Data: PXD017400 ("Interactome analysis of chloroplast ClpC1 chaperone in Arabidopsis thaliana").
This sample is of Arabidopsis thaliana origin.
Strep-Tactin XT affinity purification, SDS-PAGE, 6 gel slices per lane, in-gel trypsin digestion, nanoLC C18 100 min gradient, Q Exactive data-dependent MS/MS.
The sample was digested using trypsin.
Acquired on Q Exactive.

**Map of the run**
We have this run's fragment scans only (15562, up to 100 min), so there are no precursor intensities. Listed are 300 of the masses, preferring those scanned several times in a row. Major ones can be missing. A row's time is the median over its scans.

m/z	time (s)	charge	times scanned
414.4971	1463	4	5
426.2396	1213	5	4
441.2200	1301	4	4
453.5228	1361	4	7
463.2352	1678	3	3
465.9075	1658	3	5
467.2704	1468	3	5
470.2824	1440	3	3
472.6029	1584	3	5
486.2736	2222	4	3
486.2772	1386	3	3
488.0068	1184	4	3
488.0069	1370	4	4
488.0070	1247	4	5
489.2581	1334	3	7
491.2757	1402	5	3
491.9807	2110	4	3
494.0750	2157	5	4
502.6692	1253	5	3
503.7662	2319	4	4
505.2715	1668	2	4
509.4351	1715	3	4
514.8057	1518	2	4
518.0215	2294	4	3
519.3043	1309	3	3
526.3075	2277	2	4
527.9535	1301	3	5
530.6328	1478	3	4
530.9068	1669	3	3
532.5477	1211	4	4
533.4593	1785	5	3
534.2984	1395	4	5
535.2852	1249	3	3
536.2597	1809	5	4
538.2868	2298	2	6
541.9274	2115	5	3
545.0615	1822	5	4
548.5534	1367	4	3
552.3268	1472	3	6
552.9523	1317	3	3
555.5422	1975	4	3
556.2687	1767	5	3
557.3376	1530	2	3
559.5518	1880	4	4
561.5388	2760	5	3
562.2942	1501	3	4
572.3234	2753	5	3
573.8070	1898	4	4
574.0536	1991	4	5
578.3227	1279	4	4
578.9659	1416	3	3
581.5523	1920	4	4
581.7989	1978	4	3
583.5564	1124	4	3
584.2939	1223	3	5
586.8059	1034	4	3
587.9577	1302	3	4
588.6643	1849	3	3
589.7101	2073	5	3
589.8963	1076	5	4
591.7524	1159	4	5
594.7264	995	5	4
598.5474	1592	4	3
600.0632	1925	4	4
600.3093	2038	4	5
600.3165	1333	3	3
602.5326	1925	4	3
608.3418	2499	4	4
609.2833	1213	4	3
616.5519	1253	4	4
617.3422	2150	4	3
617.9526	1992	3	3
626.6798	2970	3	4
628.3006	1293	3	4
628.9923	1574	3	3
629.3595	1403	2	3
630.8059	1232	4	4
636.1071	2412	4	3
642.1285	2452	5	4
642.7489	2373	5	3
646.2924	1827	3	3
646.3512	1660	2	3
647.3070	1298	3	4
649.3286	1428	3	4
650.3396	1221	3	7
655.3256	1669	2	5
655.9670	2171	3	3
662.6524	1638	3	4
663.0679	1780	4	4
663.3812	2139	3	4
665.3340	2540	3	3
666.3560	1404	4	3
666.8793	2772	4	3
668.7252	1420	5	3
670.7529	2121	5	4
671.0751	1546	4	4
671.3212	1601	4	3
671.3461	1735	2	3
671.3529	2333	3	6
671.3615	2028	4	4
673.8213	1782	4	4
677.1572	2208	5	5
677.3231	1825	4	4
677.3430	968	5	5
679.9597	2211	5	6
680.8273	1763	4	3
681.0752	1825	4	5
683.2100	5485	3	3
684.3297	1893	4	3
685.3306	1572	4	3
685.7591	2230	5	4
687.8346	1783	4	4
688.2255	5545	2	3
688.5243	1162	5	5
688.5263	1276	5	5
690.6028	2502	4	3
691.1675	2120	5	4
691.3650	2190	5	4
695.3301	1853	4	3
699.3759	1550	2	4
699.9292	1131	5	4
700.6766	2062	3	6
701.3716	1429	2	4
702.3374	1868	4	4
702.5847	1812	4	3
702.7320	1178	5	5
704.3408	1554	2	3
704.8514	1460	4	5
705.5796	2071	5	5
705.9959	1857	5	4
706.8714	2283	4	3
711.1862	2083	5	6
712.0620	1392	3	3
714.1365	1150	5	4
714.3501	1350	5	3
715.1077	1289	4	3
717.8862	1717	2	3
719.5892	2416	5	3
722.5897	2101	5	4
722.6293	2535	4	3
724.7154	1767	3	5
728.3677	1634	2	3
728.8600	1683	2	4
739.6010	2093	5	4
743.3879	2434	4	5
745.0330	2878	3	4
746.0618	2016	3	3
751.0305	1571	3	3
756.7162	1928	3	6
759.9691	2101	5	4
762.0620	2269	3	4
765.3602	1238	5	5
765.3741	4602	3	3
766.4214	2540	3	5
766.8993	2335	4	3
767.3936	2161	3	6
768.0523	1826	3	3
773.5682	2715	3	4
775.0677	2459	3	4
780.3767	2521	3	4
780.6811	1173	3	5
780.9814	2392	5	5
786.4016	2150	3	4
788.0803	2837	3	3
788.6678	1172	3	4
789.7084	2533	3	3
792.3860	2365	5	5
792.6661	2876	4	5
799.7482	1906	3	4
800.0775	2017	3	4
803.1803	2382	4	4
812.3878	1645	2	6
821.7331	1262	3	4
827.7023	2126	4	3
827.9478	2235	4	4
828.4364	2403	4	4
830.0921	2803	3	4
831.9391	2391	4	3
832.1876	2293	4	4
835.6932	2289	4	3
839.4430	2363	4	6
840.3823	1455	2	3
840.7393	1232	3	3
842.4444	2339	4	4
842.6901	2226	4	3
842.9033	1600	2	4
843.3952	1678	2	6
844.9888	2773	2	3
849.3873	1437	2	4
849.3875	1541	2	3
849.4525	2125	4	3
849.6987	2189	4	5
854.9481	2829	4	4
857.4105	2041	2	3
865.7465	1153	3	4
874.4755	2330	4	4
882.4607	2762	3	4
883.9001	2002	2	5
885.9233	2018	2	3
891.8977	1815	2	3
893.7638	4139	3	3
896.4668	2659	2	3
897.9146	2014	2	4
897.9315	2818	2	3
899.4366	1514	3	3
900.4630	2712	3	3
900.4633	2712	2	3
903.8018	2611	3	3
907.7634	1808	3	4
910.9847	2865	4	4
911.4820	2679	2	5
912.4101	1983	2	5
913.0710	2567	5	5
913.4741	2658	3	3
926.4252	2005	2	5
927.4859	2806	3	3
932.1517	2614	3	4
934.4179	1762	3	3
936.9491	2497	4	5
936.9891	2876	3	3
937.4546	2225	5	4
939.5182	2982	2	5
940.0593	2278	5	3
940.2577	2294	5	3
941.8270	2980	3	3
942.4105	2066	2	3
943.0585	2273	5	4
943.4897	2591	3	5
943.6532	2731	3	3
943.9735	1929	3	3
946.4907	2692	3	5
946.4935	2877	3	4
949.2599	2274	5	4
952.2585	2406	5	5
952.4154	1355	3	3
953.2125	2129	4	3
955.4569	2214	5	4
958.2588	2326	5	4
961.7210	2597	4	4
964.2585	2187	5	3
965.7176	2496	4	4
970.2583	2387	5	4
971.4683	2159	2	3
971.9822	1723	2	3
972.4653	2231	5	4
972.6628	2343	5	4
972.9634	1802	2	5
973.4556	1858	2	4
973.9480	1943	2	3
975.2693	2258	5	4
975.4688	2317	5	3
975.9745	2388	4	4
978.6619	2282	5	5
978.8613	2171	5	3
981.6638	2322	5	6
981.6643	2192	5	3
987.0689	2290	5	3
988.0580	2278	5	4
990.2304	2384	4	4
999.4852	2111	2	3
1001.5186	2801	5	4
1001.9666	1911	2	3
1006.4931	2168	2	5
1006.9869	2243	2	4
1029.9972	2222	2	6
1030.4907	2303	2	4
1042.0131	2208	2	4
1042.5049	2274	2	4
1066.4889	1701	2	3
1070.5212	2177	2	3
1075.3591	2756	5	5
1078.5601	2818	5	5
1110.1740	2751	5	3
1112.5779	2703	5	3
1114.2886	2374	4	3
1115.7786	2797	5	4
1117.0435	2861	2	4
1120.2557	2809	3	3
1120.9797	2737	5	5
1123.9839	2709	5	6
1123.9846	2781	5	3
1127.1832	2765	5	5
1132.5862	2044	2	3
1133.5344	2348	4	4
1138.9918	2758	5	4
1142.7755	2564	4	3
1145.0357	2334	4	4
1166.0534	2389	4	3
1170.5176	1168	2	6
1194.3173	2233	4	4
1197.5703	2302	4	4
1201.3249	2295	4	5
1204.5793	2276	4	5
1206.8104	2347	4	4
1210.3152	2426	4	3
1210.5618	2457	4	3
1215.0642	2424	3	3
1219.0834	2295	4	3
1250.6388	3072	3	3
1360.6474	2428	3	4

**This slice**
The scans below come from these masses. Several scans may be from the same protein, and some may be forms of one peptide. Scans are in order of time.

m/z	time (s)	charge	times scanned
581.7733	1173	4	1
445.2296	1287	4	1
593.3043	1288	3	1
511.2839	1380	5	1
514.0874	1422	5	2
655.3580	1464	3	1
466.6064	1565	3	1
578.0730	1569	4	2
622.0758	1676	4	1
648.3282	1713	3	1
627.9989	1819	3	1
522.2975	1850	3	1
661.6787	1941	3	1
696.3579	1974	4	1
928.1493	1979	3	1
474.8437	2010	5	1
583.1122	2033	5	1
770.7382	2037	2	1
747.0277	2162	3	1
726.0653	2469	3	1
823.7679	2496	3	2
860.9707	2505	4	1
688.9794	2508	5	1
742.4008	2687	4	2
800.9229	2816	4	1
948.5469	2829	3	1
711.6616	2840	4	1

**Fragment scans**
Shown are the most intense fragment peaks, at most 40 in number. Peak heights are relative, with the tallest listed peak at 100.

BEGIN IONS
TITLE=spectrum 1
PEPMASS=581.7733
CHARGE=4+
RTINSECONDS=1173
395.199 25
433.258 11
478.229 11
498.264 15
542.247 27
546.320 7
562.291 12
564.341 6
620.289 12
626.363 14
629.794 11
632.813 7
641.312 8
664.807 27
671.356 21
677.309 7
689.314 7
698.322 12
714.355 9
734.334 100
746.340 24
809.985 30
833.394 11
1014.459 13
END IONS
Peptide call: HTGVM(+15.99)VGMGQKDAYVGDEAQSK (prob. 0.90)
From: Actin-7 (ACT7, P53492) (or a close relative)
Fragment ions: 562.291 = y5; 677.309 = y6 +D; 734.334 = y7 +G; 833.394 = y8 +V; 395.199 = b4; 542.247 = b5 +M(+15.99); 641.312 = b6 +V; 698.322 = b7 +G; 1014.459 = b10 +MGQ; 664.807 = b13^2+ +KDA; 746.340 = b14^2+ +Y; 620.289 = b12-18^2+; 478.229 = int KDAY

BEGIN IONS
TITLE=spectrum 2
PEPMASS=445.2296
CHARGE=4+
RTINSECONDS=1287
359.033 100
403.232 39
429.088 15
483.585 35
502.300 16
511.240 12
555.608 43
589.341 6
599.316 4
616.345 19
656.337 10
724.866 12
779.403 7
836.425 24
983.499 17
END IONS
Peptide call: ISEHAEKFGYNVVER (prob. 0.99)
From: Methionine aminopeptidase (AT9943_LOCUS1132, A0A7G2DUE0)
Fragment ions: 403.232 = y3 +VER; 502.300 = y4 +V; 616.345 = y5 +N; 779.403 = y6 +Y; 836.425 = y7 +G; 983.499 = y8 +F; 656.337 = y11^2+ +AEK; 724.866 = y12^2+ +H; 483.585 = y12^3+; 555.608 = y14^3+ +SE; 599.316 = y5-17

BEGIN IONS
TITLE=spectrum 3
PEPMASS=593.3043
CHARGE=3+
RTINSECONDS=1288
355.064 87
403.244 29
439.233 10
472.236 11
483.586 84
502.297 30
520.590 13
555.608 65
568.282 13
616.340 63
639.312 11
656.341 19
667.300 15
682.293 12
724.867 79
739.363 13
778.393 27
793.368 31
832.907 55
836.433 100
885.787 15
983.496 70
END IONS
Same neutral mass as scan 2, in a different charge state and at about the same time. Recurring here: scan 2's y4, y5, y7, y8, y11^2+, y12^2+ and y14^3+.
Peptide call: ISEHAEKFGYNVVER (prob. 0.99)
From: Methionine aminopeptidase (AT9943_LOCUS1132, A0A7G2DUE0)
Fragment ions: 502.297 = y4; 616.340 = y5 +N; 836.433 = y7 +GY; 983.496 = y8 +F; 656.341 = y11^2+ +AEK; 724.867 = y12^2+ +H; 832.907 = y14^2+ +SE; 555.608 = y14^3+; 667.300 = b6; 639.312 = a6

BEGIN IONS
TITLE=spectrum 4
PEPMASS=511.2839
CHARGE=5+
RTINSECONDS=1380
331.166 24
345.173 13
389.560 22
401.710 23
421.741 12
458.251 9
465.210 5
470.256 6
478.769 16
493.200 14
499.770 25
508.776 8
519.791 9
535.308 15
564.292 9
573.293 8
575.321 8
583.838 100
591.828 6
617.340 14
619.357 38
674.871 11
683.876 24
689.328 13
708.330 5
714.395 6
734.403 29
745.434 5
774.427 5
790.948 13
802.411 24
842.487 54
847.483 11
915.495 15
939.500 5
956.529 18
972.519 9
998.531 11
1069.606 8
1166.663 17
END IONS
Peptide call: VAPEEHPVLLTEAPLNPKANREK (prob. 0.99)
From: Actin-7 (ACT7, P53492) (or a close relative)
Fragment ions: 617.340 = y5; 745.434 = y6 +K; 842.487 = y7 +P; 421.741 = y7^2+; 956.529 = y8 +N; 478.769 = y8^2+; 1069.606 = y9 +L; 535.308 = y9^2+; 1166.663 = y10 +P; 583.838 = y10^2+; 389.560 = y10^3+; 619.357 = y11^2+ +A; 683.876 = y12^2+ +E; 734.403 = y13^2+ +T; 790.948 = y14^2+ +L; 847.483 = y15^2+ +L; 972.519 = b9; 939.500 = y8-17; 470.256 = y8-17^2+; 575.321 = y10-17^2+; 674.871 = y12-18^2+; 689.328 = int PEEHPV

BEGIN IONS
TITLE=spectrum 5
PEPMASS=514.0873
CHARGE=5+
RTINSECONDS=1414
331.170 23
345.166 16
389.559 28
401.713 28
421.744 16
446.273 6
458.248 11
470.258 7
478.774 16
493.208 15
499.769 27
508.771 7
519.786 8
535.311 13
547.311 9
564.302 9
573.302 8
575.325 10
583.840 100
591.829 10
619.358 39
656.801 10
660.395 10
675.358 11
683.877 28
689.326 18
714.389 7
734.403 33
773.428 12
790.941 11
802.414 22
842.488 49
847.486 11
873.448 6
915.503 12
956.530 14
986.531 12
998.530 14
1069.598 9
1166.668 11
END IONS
Peptide call: IAPEEHPVLLTEAPLNPKANREK (prob. 0.85); else VAPEEHPILLTEAPLNPKANREK (prob. 0.05)
From: Actin-8 (ACT8, Q96293) (or a close relative)
Fragment ions (best match): 842.488 = y7; 421.744 = y7^2+; 956.530 = y8 +N; 478.774 = y8^2+; 535.311 = y9^2+ +L; 1166.668 = y10 +P; 583.840 = y10^2+; 389.559 = y10^3+; 619.358 = y11^2+ +A; 683.877 = y12^2+ +E; 734.403 = y13^2+ +T; 790.941 = y14^2+ +L; 847.486 = y15^2+ +L; 873.448 = b8; 986.531 = b9 +L; 470.258 = y8-17^2+; 575.325 = y10-17^2+; 675.358 = y12-17^2+; 591.829 = b11-18^2+; 493.208 = int PEEH; 689.326 = int PEEHPV

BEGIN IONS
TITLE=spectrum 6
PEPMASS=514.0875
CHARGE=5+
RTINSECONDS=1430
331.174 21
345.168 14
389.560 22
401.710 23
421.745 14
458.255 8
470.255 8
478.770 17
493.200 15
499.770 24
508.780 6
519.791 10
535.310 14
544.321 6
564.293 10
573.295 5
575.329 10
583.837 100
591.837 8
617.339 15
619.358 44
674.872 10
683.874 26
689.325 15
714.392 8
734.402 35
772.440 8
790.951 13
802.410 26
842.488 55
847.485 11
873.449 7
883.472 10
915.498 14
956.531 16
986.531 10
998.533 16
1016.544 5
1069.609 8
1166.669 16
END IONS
The same precursor as scan 5 and at about the same time. Recurring here: that scan's y10, y10^2+, y10^3+, y11^2+, y12^2+, y13^2+, y14^2+ and y15^2+.
Peptide call: IAPEEHPVLLTEAPLNPKANREK (prob. 0.85); else VAPEEHPILLTEAPLNPKANREK (prob. 0.05)
From: Actin-8 (ACT8, Q96293) (or a close relative)
Fragment ions (best match): 617.339 = y5; 842.488 = y7 +PK; 421.745 = y7^2+; 956.531 = y8 +N; 478.770 = y8^2+; 1069.609 = y9 +L; 535.310 = y9^2+; 1166.669 = y10 +P; 583.837 = y10^2+; 389.560 = y10^3+; 619.358 = y11^2+ +A; 683.874 = y12^2+ +E; 734.402 = y13^2+ +T; 790.951 = y14^2+ +L; 847.485 = y15^2+ +L; 873.449 = b8; 986.531 = b9 +L; 470.255 = y8-17^2+; 575.329 = y10-17^2+; 674.872 = y12-18^2+; 591.837 = b11-18^2+; 689.325 = int PEEHPV

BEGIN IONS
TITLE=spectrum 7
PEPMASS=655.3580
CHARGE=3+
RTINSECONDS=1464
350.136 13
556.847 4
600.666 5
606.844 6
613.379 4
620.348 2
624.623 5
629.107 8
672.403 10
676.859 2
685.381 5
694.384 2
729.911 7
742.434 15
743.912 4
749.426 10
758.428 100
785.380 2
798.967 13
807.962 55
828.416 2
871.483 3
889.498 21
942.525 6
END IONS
Peptide call: DAYVGDEAQSKRGILTLK (prob. 0.90)
From: Actin-7 (ACT7, P53492) (or a close relative)
Fragment ions: 672.403 = y12^2+; 729.911 = y13^2+ +D; 758.428 = y14^2+ +G; 807.962 = y15^2+ +V; 889.498 = y16^2+ +Y; 350.136 = b3 +DAY; 749.426 = y14-18^2+; 798.967 = y15-18^2+

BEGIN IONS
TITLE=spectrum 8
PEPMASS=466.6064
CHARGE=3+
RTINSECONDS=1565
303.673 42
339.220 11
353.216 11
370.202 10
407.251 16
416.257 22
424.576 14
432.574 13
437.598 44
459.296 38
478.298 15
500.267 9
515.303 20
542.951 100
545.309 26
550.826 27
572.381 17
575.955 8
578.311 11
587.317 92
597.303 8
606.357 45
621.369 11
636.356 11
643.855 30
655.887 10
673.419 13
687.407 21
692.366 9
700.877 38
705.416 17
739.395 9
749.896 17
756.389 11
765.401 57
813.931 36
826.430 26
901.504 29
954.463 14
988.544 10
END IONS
Peptide call: SPIAKDVDIGALAK (prob. 0.99)
From: Cell division control protein 48 homolog A (CDC48A, P54609)
Fragment ions: 459.296 = y5; 572.381 = y6 +I; 687.407 = y7 +D; 901.504 = y9 +DV; 515.303 = y10^2+ +K; 550.826 = y11^2+ +A; 655.887 = y13^2+ +PI; 437.598 = y13^3+; 826.430 = b8

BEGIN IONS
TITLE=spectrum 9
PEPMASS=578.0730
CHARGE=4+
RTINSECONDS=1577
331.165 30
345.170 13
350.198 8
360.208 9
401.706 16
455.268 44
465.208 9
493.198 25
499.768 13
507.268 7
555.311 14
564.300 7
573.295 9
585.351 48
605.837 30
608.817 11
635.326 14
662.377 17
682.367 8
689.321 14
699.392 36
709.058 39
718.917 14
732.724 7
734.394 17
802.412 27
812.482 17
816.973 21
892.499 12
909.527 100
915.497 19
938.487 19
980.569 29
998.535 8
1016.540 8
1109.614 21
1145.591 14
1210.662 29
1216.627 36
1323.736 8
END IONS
Peptide call: unassigned

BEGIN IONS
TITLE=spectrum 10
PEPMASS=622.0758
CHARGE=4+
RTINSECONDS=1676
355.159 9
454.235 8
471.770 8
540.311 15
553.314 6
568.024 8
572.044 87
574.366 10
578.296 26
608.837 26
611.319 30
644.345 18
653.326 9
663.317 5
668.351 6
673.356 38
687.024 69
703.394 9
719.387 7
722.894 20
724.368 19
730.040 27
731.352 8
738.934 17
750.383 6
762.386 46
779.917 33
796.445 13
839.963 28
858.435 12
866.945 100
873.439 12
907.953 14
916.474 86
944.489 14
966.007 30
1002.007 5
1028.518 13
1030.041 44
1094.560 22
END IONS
Peptide call: SIPEGAVVC(+71.04)NVEHHVGDRGVLAR (prob. 0.90)
From: Large ribosomal subunit protein uL2z (RPL8A, P46286)
Fragment ions: 540.311 = y10^2+; 608.837 = y11^2+ +H; 673.356 = y12^2+ +E; 722.894 = y13^2+ +V; 779.917 = y14^2+ +N; 866.945 = y15^2+ +C(+71.04); 578.296 = y15^3+; 916.474 = y16^2+ +V; 611.319 = y16^3+; 966.007 = y17^2+ +V; 644.345 = y17^3+; 1030.041 = y19^2+ +GA; 687.024 = y19^3+; 1094.560 = y20^2+ +E; 730.040 = y20^3+; 762.386 = y21^3+ +P; 572.044 = y21^4+; 858.435 = y15-17^2+; 907.953 = y16-17^2+

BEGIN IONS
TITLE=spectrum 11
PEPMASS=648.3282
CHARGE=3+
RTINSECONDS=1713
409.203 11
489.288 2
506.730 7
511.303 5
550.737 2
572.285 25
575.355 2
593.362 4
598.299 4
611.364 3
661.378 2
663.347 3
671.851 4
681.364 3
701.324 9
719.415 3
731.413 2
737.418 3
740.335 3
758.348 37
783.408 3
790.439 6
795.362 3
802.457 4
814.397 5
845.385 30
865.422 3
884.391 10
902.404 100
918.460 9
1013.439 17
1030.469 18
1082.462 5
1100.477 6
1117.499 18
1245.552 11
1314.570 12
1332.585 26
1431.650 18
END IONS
Peptide call: LTTPVVSGASQGSGEYFSR (prob. 0.90)
From: Protein ASPARTIC PROTEASE IN GUARD CELL 1 (ASPG1, Q9LS40)
Fragment ions: 572.285 = y4; 701.324 = y5 +E; 758.348 = y6 +G; 845.385 = y7 +S; 902.404 = y8 +G; 1030.469 = y9 +Q; 1117.499 = y10 +S; 1245.552 = y12 +GA; 1332.585 = y13 +S; 1431.650 = y14 +V; 814.397 = y16^2+ +PV; 740.335 = y6-18; 884.391 = y8-18; 1013.439 = y9-17; 506.730 = y9-18^2+; 1100.477 = y10-17; 550.737 = y10-17^2+; 1314.570 = y13-18; 593.362 = b6-18; 737.418 = b8-18

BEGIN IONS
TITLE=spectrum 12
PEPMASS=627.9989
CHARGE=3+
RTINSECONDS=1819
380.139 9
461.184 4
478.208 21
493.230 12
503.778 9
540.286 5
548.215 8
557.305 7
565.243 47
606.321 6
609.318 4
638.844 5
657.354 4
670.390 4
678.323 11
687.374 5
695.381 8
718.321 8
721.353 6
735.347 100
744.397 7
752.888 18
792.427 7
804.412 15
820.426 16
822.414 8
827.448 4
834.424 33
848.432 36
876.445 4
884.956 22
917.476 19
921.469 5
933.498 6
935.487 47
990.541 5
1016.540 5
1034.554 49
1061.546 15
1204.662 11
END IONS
Peptide call: ITYDLSKNVIGLSGNKC(+57.02) (prob. 0.99)
From: Protein ASPARTIC PROTEASE IN GUARD CELL 1 (ASPG1, Q9LS40)
Fragment ions: 478.208 = y4; 565.243 = y5 +S; 678.323 = y6 +L; 735.347 = y7 +G; 848.432 = y8 +I; 1061.546 = y10 +NV; 638.844 = y12^2+ +SK; 695.381 = y13^2+ +L; 752.888 = y14^2+ +D; 834.424 = y15^2+ +Y; 884.956 = y16^2+ +T; 493.230 = b4; 606.321 = b5 +L; 935.487 = b8 +SKN; 1034.554 = b9 +V; 1204.662 = b11 +IG; 461.184 = y4-17; 548.215 = y5-17; 718.321 = y7-17; 876.445 = y16-17^2+; 804.412 = b7-17; 917.476 = b8-18; 1016.540 = b9-18

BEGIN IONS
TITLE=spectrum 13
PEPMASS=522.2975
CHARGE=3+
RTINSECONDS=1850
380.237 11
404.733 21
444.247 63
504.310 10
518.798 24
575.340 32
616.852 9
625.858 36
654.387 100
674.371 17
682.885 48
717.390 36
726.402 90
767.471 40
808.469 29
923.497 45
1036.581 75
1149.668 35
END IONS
Peptide call: LSNTLLDGRSFTLK (prob. 0.99)
From: PB1 domain-containing protein (AN1_LOCUS7164, A0A654EQW2)
Fragment ions: 808.469 = y7; 404.733 = y7^2+; 923.497 = y8 +D; 1036.581 = y9 +L; 518.798 = y9^2+; 1149.668 = y10 +L; 575.340 = y10^2+; 625.858 = y11^2+ +T; 682.885 = y12^2+ +N; 726.402 = y13^2+ +S; 616.852 = y11-18^2+; 674.371 = y12-17^2+; 717.390 = y13-18^2+

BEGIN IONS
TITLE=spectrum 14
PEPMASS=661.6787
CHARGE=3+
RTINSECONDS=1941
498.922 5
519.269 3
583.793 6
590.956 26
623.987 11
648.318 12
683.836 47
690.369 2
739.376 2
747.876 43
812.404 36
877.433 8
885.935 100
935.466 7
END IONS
Peptide call: LVFEKAEEMAQTFRQR (prob. 0.99)
From: Small ribosomal subunit protein bS1c (RPS1, Q93VC7)
Fragment ions: 519.269 = y8^2+; 583.793 = y9^2+ +E; 648.318 = y10^2+ +E; 683.836 = y11^2+ +A; 747.876 = y12^2+ +K; 812.404 = y13^2+ +E; 885.935 = y14^2+ +F; 590.956 = y14^3+; 935.466 = y15^2+ +V; 623.987 = y15^3+; 690.369 = y5-17; 739.376 = y12-17^2+; 877.433 = y14-17^2+

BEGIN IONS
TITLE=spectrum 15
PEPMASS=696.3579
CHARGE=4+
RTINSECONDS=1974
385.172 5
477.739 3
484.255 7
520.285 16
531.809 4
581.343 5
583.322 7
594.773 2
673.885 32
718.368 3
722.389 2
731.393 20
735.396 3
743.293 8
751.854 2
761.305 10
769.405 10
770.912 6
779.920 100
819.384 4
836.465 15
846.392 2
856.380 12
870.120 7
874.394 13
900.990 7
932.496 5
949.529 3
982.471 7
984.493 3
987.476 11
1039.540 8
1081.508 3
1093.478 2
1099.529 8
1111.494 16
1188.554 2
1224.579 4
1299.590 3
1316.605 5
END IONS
Peptide call: SSSSVEKNYELPDGQVITIGAERFR (prob. 0.99)
From: Actin-7 (ACT7, P53492)
Fragment ions: 735.396 = y6; 949.529 = y8 +TI; 531.809 = y9^2+ +I; 581.343 = y10^2+ +V; 673.885 = y12^2+ +GQ; 731.393 = y13^2+ +D; 779.920 = y14^2+ +P; 520.285 = y14^3+; 836.465 = y15^2+ +L; 900.990 = y16^2+ +E; 1039.540 = y18^2+ +NY; 870.120 = y23^3+; 819.384 = b8; 1111.494 = b10 +YE; 1224.579 = b11 +L; 718.368 = y6-17; 932.496 = y8-17; 722.389 = y13-18^2+; 770.912 = y14-18^2+; 1093.478 = b10-18

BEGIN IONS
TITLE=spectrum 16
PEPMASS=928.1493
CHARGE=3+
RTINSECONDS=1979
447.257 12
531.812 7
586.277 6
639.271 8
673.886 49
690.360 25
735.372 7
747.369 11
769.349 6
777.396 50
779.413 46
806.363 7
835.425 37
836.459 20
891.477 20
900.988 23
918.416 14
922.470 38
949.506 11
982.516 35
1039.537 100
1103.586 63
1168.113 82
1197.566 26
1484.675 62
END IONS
The same neutral mass as scan 15, in a different charge state and at about the same time. The peaks in common include that scan's y9^2+, y12^2+, y15^2+, y16^2+ and y18^2+.
Peptide call: SSSSVEKNYELPDGQVITIGAERFR (prob. 0.90)
From: Actin-7 (ACT7, P53492)
Fragment ions: 949.506 = y8; 531.812 = y9^2+ +I; 673.886 = y12^2+ +GQV; 836.459 = y15^2+ +LPD; 900.988 = y16^2+ +E; 982.516 = y17^2+ +Y; 1039.537 = y18^2+ +N; 1103.586 = y19^2+ +K; 1168.113 = y20^2+ +E; 922.470 = prec-17^3+

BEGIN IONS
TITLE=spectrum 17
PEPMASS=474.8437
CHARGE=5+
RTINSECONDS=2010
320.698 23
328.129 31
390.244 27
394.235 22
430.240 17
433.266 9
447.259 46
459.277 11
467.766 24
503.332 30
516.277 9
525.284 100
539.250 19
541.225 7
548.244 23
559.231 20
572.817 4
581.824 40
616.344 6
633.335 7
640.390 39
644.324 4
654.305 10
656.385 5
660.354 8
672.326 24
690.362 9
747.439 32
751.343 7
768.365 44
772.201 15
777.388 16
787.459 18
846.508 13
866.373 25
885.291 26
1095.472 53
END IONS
Peptide call: TQTTHAQPDDLIDFFHLKSR (prob. 0.90)
From: Coatomer subunit beta-2 (At4g31490, Q9SV20) (or a close relative)
Fragment ions: 390.244 = y3 +KSR; 503.332 = y4 +L; 640.390 = y5 +H; 320.698 = y5^2+; 787.459 = y6 +F; 394.235 = y6^2+; 467.766 = y7^2+ +F; 525.284 = y8^2+ +D; 581.824 = y9^2+ +I; 768.365 = b7; 1095.472 = b10 +PDD; 548.244 = b10^2+; 516.277 = y8-18^2+; 572.817 = y9-18^2+; 751.343 = b7-17

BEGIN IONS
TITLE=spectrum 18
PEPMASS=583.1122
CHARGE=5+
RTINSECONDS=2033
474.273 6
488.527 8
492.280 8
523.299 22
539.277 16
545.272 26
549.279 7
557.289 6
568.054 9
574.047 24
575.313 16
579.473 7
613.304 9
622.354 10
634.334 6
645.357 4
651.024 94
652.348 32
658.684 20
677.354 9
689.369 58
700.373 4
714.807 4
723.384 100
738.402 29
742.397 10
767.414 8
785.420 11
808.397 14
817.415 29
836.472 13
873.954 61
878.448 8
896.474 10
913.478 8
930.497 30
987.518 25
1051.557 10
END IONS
Peptide call: HLKFNEQAEQIHSAIINTIAEGKYR selected as M+1 (prob. 0.90)
From: Isocitrate dehydrogenase [NAD] catalytic subunit 5, mitochondrial (IDH5, Q945K7)
Fragment ions: 523.299 = y4; 652.348 = y5 +E; 723.384 = y6 +A; 836.472 = y7 +I; 1051.557 = y9 +NT; 549.279 = b9^2+; 613.304 = b10^2+ +Q; 817.415 = b14^2+; 545.272 = b14^3+; 873.954 = b15^2+ +I; 930.497 = b16^2+ +I; 987.518 = b17^2+ +N; 658.684 = b17^3+; 634.334 = y5-18; 622.354 = b5-18; 808.397 = b14-18^2+

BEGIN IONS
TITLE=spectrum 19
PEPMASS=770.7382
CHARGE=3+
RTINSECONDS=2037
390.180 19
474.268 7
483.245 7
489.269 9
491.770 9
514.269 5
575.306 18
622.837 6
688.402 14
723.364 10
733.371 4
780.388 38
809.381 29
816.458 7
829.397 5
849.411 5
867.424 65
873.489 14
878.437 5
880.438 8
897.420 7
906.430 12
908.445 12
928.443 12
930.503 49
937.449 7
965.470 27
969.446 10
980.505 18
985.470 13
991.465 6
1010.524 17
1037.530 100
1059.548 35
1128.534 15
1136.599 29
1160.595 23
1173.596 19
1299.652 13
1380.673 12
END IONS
Peptide call: NKKIDTFYYVGLSGFSVGGEK selected as M+1 (prob. 0.90)
From: Protein ASPARTIC PROTEASE IN GUARD CELL 1 (ASPG1, Q9LS40)
Fragment ions: 489.269 = y5; 723.364 = y7 +FS; 780.388 = y8 +G; 867.424 = y9 +S; 980.505 = y10 +L; 1037.530 = y11 +G; 1136.599 = y12 +V; 1299.652 = y13 +Y; 1010.524 = b8; 1173.596 = b9 +Y; 849.411 = y9-18

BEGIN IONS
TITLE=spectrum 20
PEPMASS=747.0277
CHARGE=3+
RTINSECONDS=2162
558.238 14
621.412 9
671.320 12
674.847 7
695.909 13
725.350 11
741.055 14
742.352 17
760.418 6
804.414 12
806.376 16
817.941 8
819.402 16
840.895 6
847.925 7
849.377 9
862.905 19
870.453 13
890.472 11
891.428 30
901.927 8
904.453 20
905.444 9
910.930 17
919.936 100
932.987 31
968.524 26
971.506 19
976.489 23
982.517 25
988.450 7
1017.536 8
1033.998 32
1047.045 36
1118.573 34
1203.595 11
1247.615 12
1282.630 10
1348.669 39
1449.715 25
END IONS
Peptide call: no confident match

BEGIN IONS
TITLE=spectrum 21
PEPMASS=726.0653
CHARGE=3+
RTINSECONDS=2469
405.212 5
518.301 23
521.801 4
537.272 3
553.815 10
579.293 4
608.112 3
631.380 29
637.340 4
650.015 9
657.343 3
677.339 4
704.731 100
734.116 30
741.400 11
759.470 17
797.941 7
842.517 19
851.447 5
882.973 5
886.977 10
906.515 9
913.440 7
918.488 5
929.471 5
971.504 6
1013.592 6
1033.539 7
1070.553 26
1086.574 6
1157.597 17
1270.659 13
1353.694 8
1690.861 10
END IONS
Peptide call: LDLAGRDLTDSLM(+15.99)KILTER (prob. 0.90)
From: Actin-7 (ACT7, P53492)
Fragment ions: 405.212 = y3 +TER; 518.301 = y4 +L; 631.380 = y5 +I; 759.470 = y6 +K; 906.515 = y7 +M(+15.99); 553.815 = y9^2+ +SL; 741.400 = b7; 1070.553 = b10 +LTD; 1157.597 = b11 +S; 579.293 = b11^2+; 1270.659 = b12 +L; 842.517 = y7-64; 704.731 = prec-64^3+

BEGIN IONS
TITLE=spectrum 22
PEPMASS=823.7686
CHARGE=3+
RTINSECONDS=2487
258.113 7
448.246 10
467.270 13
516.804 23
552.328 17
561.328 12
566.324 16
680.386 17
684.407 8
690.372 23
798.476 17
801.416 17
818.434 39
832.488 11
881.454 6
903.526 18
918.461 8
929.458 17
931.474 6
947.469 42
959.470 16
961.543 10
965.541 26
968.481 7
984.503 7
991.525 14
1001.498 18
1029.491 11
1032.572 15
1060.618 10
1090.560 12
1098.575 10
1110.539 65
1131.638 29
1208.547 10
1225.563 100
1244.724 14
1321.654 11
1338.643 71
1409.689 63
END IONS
Peptide call: DIKEKLAYVALDYEQELETAK (prob. 0.99)
From: Actin-7 (ACT7, P53492)
Fragment ions: 448.246 = y4; 561.328 = y5 +L; 690.372 = y6 +E; 818.434 = y7 +Q; 947.469 = y8 +E; 1110.539 = y9 +Y; 1225.563 = y10 +D; 1338.643 = y11 +L; 1409.689 = y12 +A; 798.476 = b7; 961.543 = b8 +Y; 1060.618 = b9 +V; 1131.638 = b10 +A; 566.324 = b10^2+; 1244.724 = b11 +L; 680.386 = b12^2+ +D; 801.416 = y7-17; 929.458 = y8-18; 1208.547 = y10-17; 881.454 = b15-18^2+

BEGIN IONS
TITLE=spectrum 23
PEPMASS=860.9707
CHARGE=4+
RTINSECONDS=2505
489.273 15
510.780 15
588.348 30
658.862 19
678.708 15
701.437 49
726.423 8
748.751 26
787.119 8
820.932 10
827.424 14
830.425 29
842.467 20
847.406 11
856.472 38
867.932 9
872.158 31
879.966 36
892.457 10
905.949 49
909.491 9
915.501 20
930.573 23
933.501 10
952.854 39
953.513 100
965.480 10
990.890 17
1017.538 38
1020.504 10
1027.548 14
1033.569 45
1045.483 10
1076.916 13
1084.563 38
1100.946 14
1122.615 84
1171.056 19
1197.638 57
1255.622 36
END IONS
Peptide call: AAAEELLEKEIPLKFVEVDEEQTKLVLSNR (prob. 0.90)
From: Small ribosomal subunit protein bS1c (RPS1, Q93VC7)
Fragment ions: 489.273 = y4; 588.348 = y5 +V; 701.437 = y6 +L; 930.573 = y8 +TK; 658.862 = y11^2+ +EEQ; 830.425 = y14^2+ +EVD; 879.966 = y15^2+ +V; 953.513 = y16^2+ +F; 1017.538 = y17^2+ +K; 678.708 = y17^3+; 1122.615 = y19^2+ +PL; 748.751 = y19^3+; 872.158 = y22^3+ +KEI; 952.854 = y24^3+ +LE; 1033.569 = y26^3+ +EL; 827.424 = b8; 1084.563 = b10 +KE; 1197.638 = b11 +I; 856.472 = prec-18^4+

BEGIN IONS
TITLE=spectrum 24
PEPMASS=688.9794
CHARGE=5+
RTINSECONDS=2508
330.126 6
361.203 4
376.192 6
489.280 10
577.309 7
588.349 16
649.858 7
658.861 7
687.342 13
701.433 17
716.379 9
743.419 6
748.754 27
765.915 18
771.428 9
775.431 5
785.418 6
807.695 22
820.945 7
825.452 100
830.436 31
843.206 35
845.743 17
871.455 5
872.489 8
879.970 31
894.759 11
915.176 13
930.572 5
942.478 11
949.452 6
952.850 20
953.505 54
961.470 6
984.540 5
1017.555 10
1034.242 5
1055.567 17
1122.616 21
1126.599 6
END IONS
The same neutral mass as scan 23, in a different charge state and at about the same time. The peaks in common include scan 23's y8, y11^2+, y14^2+, y15^2+, y16^2+, y17^2+, y19^2+ and y19^3+.
Peptide call: AAAEELLEKEIPLKFVEVDEEQTKLVLSNR (prob. 0.99)
From: Small ribosomal subunit protein bS1c (RPS1, Q93VC7)
Fragment ions: 376.192 = y3 +SNR; 489.280 = y4 +L; 588.349 = y5 +V; 701.433 = y6 +L; 930.572 = y8 +TK; 658.861 = y11^2+ +EEQ; 716.379 = y12^2+ +D; 765.915 = y13^2+ +V; 830.436 = y14^2+ +E; 879.970 = y15^2+ +V; 953.505 = y16^2+ +F; 1017.555 = y17^2+ +K; 1122.616 = y19^2+ +PL; 748.754 = y19^3+; 915.176 = y23^3+; 871.455 = b23^3+; 649.858 = y11-18^2+

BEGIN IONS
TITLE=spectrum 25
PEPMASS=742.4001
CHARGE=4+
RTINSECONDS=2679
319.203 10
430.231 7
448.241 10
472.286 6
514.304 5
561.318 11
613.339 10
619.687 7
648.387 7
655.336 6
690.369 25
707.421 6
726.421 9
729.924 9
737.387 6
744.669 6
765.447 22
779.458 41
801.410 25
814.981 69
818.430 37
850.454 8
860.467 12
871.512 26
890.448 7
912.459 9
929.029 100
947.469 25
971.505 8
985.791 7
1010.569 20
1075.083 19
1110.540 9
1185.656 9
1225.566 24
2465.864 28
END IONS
Compared with scan 22, the neutral mass is about 497.29 Da heavier. Shared peaks include scan 22's y4, y5, y6, y7, y8, y9 and y10. Moved by the same mass, divided by the ion's charge: scan 22's b10^2+ to 814.981 (b14^2+ here), b12^2+ to 929.029 (b16^2+ here).
Peptide call: EIVRDIKEKLAYVALDYEQELETAK (prob. 0.99)
From: Actin-7 (ACT7, P53492)
Fragment ions: 319.203 = y3 +TAK; 448.241 = y4 +E; 561.318 = y5 +L; 690.369 = y6 +E; 818.430 = y7 +Q; 947.469 = y8 +E; 1110.540 = y9 +Y; 1225.566 = y10 +D; 613.339 = b5; 726.421 = b6 +I; 648.387 = b11^2+; 729.924 = b12^2+ +Y; 779.458 = b13^2+ +V; 814.981 = b14^2+ +A; 871.512 = b15^2+ +L; 929.029 = b16^2+ +D; 619.687 = b16^3+; 1010.569 = b17^2+ +Y; 1075.083 = b18^2+ +E; 430.231 = y4-18; 801.410 = y7-17

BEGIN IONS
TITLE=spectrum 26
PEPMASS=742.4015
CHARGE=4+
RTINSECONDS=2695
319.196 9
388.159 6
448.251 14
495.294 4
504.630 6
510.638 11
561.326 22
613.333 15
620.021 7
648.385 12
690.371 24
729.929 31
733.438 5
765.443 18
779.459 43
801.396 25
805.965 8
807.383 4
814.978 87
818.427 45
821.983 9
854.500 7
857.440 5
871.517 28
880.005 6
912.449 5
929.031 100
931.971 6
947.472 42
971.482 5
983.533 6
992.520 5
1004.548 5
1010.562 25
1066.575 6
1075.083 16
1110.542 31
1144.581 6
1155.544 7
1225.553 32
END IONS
Same precursor as scan 25 and at about the same time. Shared peaks include scan 25's b18^2+, y3, y5, y6, y7, y8, y9 and y10.
Peptide call: EIVRDIKEKLAYVALDYEQELETAK (prob. 0.99)
From: Actin-7 (ACT7, P53492)
Fragment ions: 319.196 = y3 +TAK; 561.326 = y5 +LE; 690.371 = y6 +E; 818.427 = y7 +Q; 947.472 = y8 +E; 1110.542 = y9 +Y; 1225.553 = y10 +D; 992.520 = y17^2+; 613.333 = b5; 854.500 = b7 +IK; 648.385 = b11^2+; 729.929 = b12^2+ +Y; 779.459 = b13^2+ +V; 814.978 = b14^2+ +A; 871.517 = b15^2+ +L; 929.031 = b16^2+ +D; 1010.562 = b17^2+ +Y; 1075.083 = b18^2+ +E; 801.396 = y7-17; 805.965 = b14-18^2+; 1066.575 = b18-17^2+

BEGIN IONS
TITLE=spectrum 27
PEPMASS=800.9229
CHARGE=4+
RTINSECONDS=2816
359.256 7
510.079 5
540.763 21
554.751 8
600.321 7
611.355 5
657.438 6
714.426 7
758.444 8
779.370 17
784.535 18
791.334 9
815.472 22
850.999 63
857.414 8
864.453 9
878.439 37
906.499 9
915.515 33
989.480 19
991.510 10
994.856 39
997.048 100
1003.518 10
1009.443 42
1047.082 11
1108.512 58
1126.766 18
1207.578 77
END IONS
Peptide call: AFFDEERNVVYEADSDSVLTKGLAALLVK selected as M+1 (prob. 0.90)
From: SufE-like protein 1, chloroplastic/mitochondrial (SUFE1, Q84W65)
Fragment ions: 784.535 = y8; 1126.766 = y11 +LTK; 815.472 = y16^2+; 850.999 = y17^2+ +A; 915.515 = y18^2+ +E; 997.048 = y19^2+ +Y; 1009.443 = b8; 1108.512 = b9 +V; 554.751 = b9^2+; 1207.578 = b10 +V; 906.499 = y18-18^2+

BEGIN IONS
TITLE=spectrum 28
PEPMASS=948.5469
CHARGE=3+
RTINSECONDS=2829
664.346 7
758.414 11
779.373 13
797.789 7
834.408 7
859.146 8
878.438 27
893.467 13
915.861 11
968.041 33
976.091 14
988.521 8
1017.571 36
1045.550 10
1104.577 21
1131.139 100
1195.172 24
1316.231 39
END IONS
Peptide call: VIGANKGGLVALVEGLRGFVPFSQISSK (prob. 0.60)
From: Small ribosomal subunit protein bS1c (RPS1, Q93VC7), if the peptide is right
Fragment ions: 893.467 = y8; 968.041 = y18^2+; 1017.571 = y19^2+ +V; 1131.139 = y22^2+ +GGL; 1195.172 = y23^2+ +K; 1316.231 = y26^2+ +GAN; 976.091 = b20^2+

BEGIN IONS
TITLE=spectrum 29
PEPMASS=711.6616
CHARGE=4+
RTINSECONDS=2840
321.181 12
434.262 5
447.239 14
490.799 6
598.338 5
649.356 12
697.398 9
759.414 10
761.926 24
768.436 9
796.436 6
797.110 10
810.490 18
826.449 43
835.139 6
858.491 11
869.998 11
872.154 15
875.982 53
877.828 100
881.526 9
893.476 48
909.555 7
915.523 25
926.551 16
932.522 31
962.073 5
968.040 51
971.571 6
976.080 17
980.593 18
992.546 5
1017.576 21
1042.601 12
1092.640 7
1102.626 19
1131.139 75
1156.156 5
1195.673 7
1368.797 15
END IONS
Peptide call: VIGANKGGLVALVEGLRGFVPFSQISSK (prob. 0.99)
From: Small ribosomal subunit protein bS1c (RPS1, Q93VC7)
Fragment ions: 321.181 = y3 +SSK; 434.262 = y4 +I; 649.356 = y6 +SQ; 893.476 = y8 +PF; 447.239 = y8^2+; 992.546 = y9 +V; 761.926 = y14^2+; 826.449 = y15^2+ +E; 875.982 = y16^2+ +V; 932.522 = y17^2+ +L; 968.040 = y18^2+ +A; 1017.576 = y19^2+ +V; 1102.626 = y21^2+ +GL; 1131.139 = y22^2+ +G; 835.139 = y24^3+ +NK; 877.828 = y26^3+ +GA; 915.523 = y27^3+ +I; 697.398 = b8; 810.490 = b9 +L; 909.555 = b10 +V; 980.593 = b11 +A; 490.799 = b11^2+; 926.551 = b19^2+; 976.080 = b20^2+ +V

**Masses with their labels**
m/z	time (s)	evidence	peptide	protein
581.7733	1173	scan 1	HTGVM(+15.99)VGMGQKDAYVGDEAQSK	ACT7 (or a close relative)
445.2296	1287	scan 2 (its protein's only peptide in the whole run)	ISEHAEKFGYNVVER	Methionine aminopeptidase (A0A7G2DUE0) (rests on one peptide)
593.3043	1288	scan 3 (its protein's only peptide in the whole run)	ISEHAEKFGYNVVER	Methionine aminopeptidase (A0A7G2DUE0) (rests on one peptide)
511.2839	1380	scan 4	VAPEEHPVLLTEAPLNPKANREK	ACT7 (or a close relative)
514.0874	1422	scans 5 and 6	IAPEEHPVLLTEAPLNPKANREK	ACT8 (or a close relative)
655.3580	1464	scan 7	DAYVGDEAQSKRGILTLK	ACT7 (or a close relative)
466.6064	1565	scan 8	SPIAKDVDIGALAK	CDC48A
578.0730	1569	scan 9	unassigned	-
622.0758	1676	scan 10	SIPEGAVVC(+71.04)NVEHHVGDRGVLAR	RPL8A
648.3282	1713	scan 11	LTTPVVSGASQGSGEYFSR	ASPG1
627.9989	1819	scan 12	ITYDLSKNVIGLSGNKC(+57.02)	ASPG1
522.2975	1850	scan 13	LSNTLLDGRSFTLK	PB1 domain-containing protein (A0A654EQW2)
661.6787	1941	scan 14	LVFEKAEEMAQTFRQR	RPS1
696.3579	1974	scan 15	SSSSVEKNYELPDGQVITIGAERFR	ACT7
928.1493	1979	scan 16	SSSSVEKNYELPDGQVITIGAERFR	ACT7
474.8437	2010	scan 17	TQTTHAQPDDLIDFFHLKSR	At4g31490 (or a close relative)
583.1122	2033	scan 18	HLKFNEQAEQIHSAIINTIAEGKYR selected as M+1	IDH5
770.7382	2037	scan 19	NKKIDTFYYVGLSGFSVGGEK selected as M+1	ASPG1
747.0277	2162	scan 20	unassigned	-
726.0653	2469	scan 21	LDLAGRDLTDSLM(+15.99)KILTER	ACT7
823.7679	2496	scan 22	DIKEKLAYVALDYEQELETAK	ACT7
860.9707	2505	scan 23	AAAEELLEKEIPLKFVEVDEEQTKLVLSNR	RPS1
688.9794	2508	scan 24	AAAEELLEKEIPLKFVEVDEEQTKLVLSNR	RPS1
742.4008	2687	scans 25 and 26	EIVRDIKEKLAYVALDYEQELETAK	ACT7
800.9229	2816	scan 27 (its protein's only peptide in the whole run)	AFFDEERNVVYEADSDSVLTKGLAALLVK selected as M+1	SUFE1 (rests on one peptide)
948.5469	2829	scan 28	VIGANKGGLVALVEGLRGFVPFSQISSK (uncertain)	RPS1, if the peptide is right
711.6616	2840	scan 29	VIGANKGGLVALVEGLRGFVPFSQISSK	RPS1

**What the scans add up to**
- Scans 1, 4, 7, 15, 16, 21, 22, 25 and 26: 7 peptides of Actin-7 (ACT7, P53492). These scans cover residues 42-70, 98-120, 180-198 and 209-258 of its 377 residues. 3 of the peptides could also come from a close relative.
- Scans 11, 12 and 19: 3 peptides of Protein ASPARTIC PROTEASE IN GUARD CELL 1 (ASPG1, Q9LS40). These scans cover residues 147-165, 338-358 and 484-500 of its 500 residues.
- Scans 14, 23, 24 and 29: 3 peptides of Small ribosomal subunit protein bS1c (RPS1, Q93VC7). These scans cover residues 194-251 and 347-362 of its 416 residues. Scan 28 may belong here too.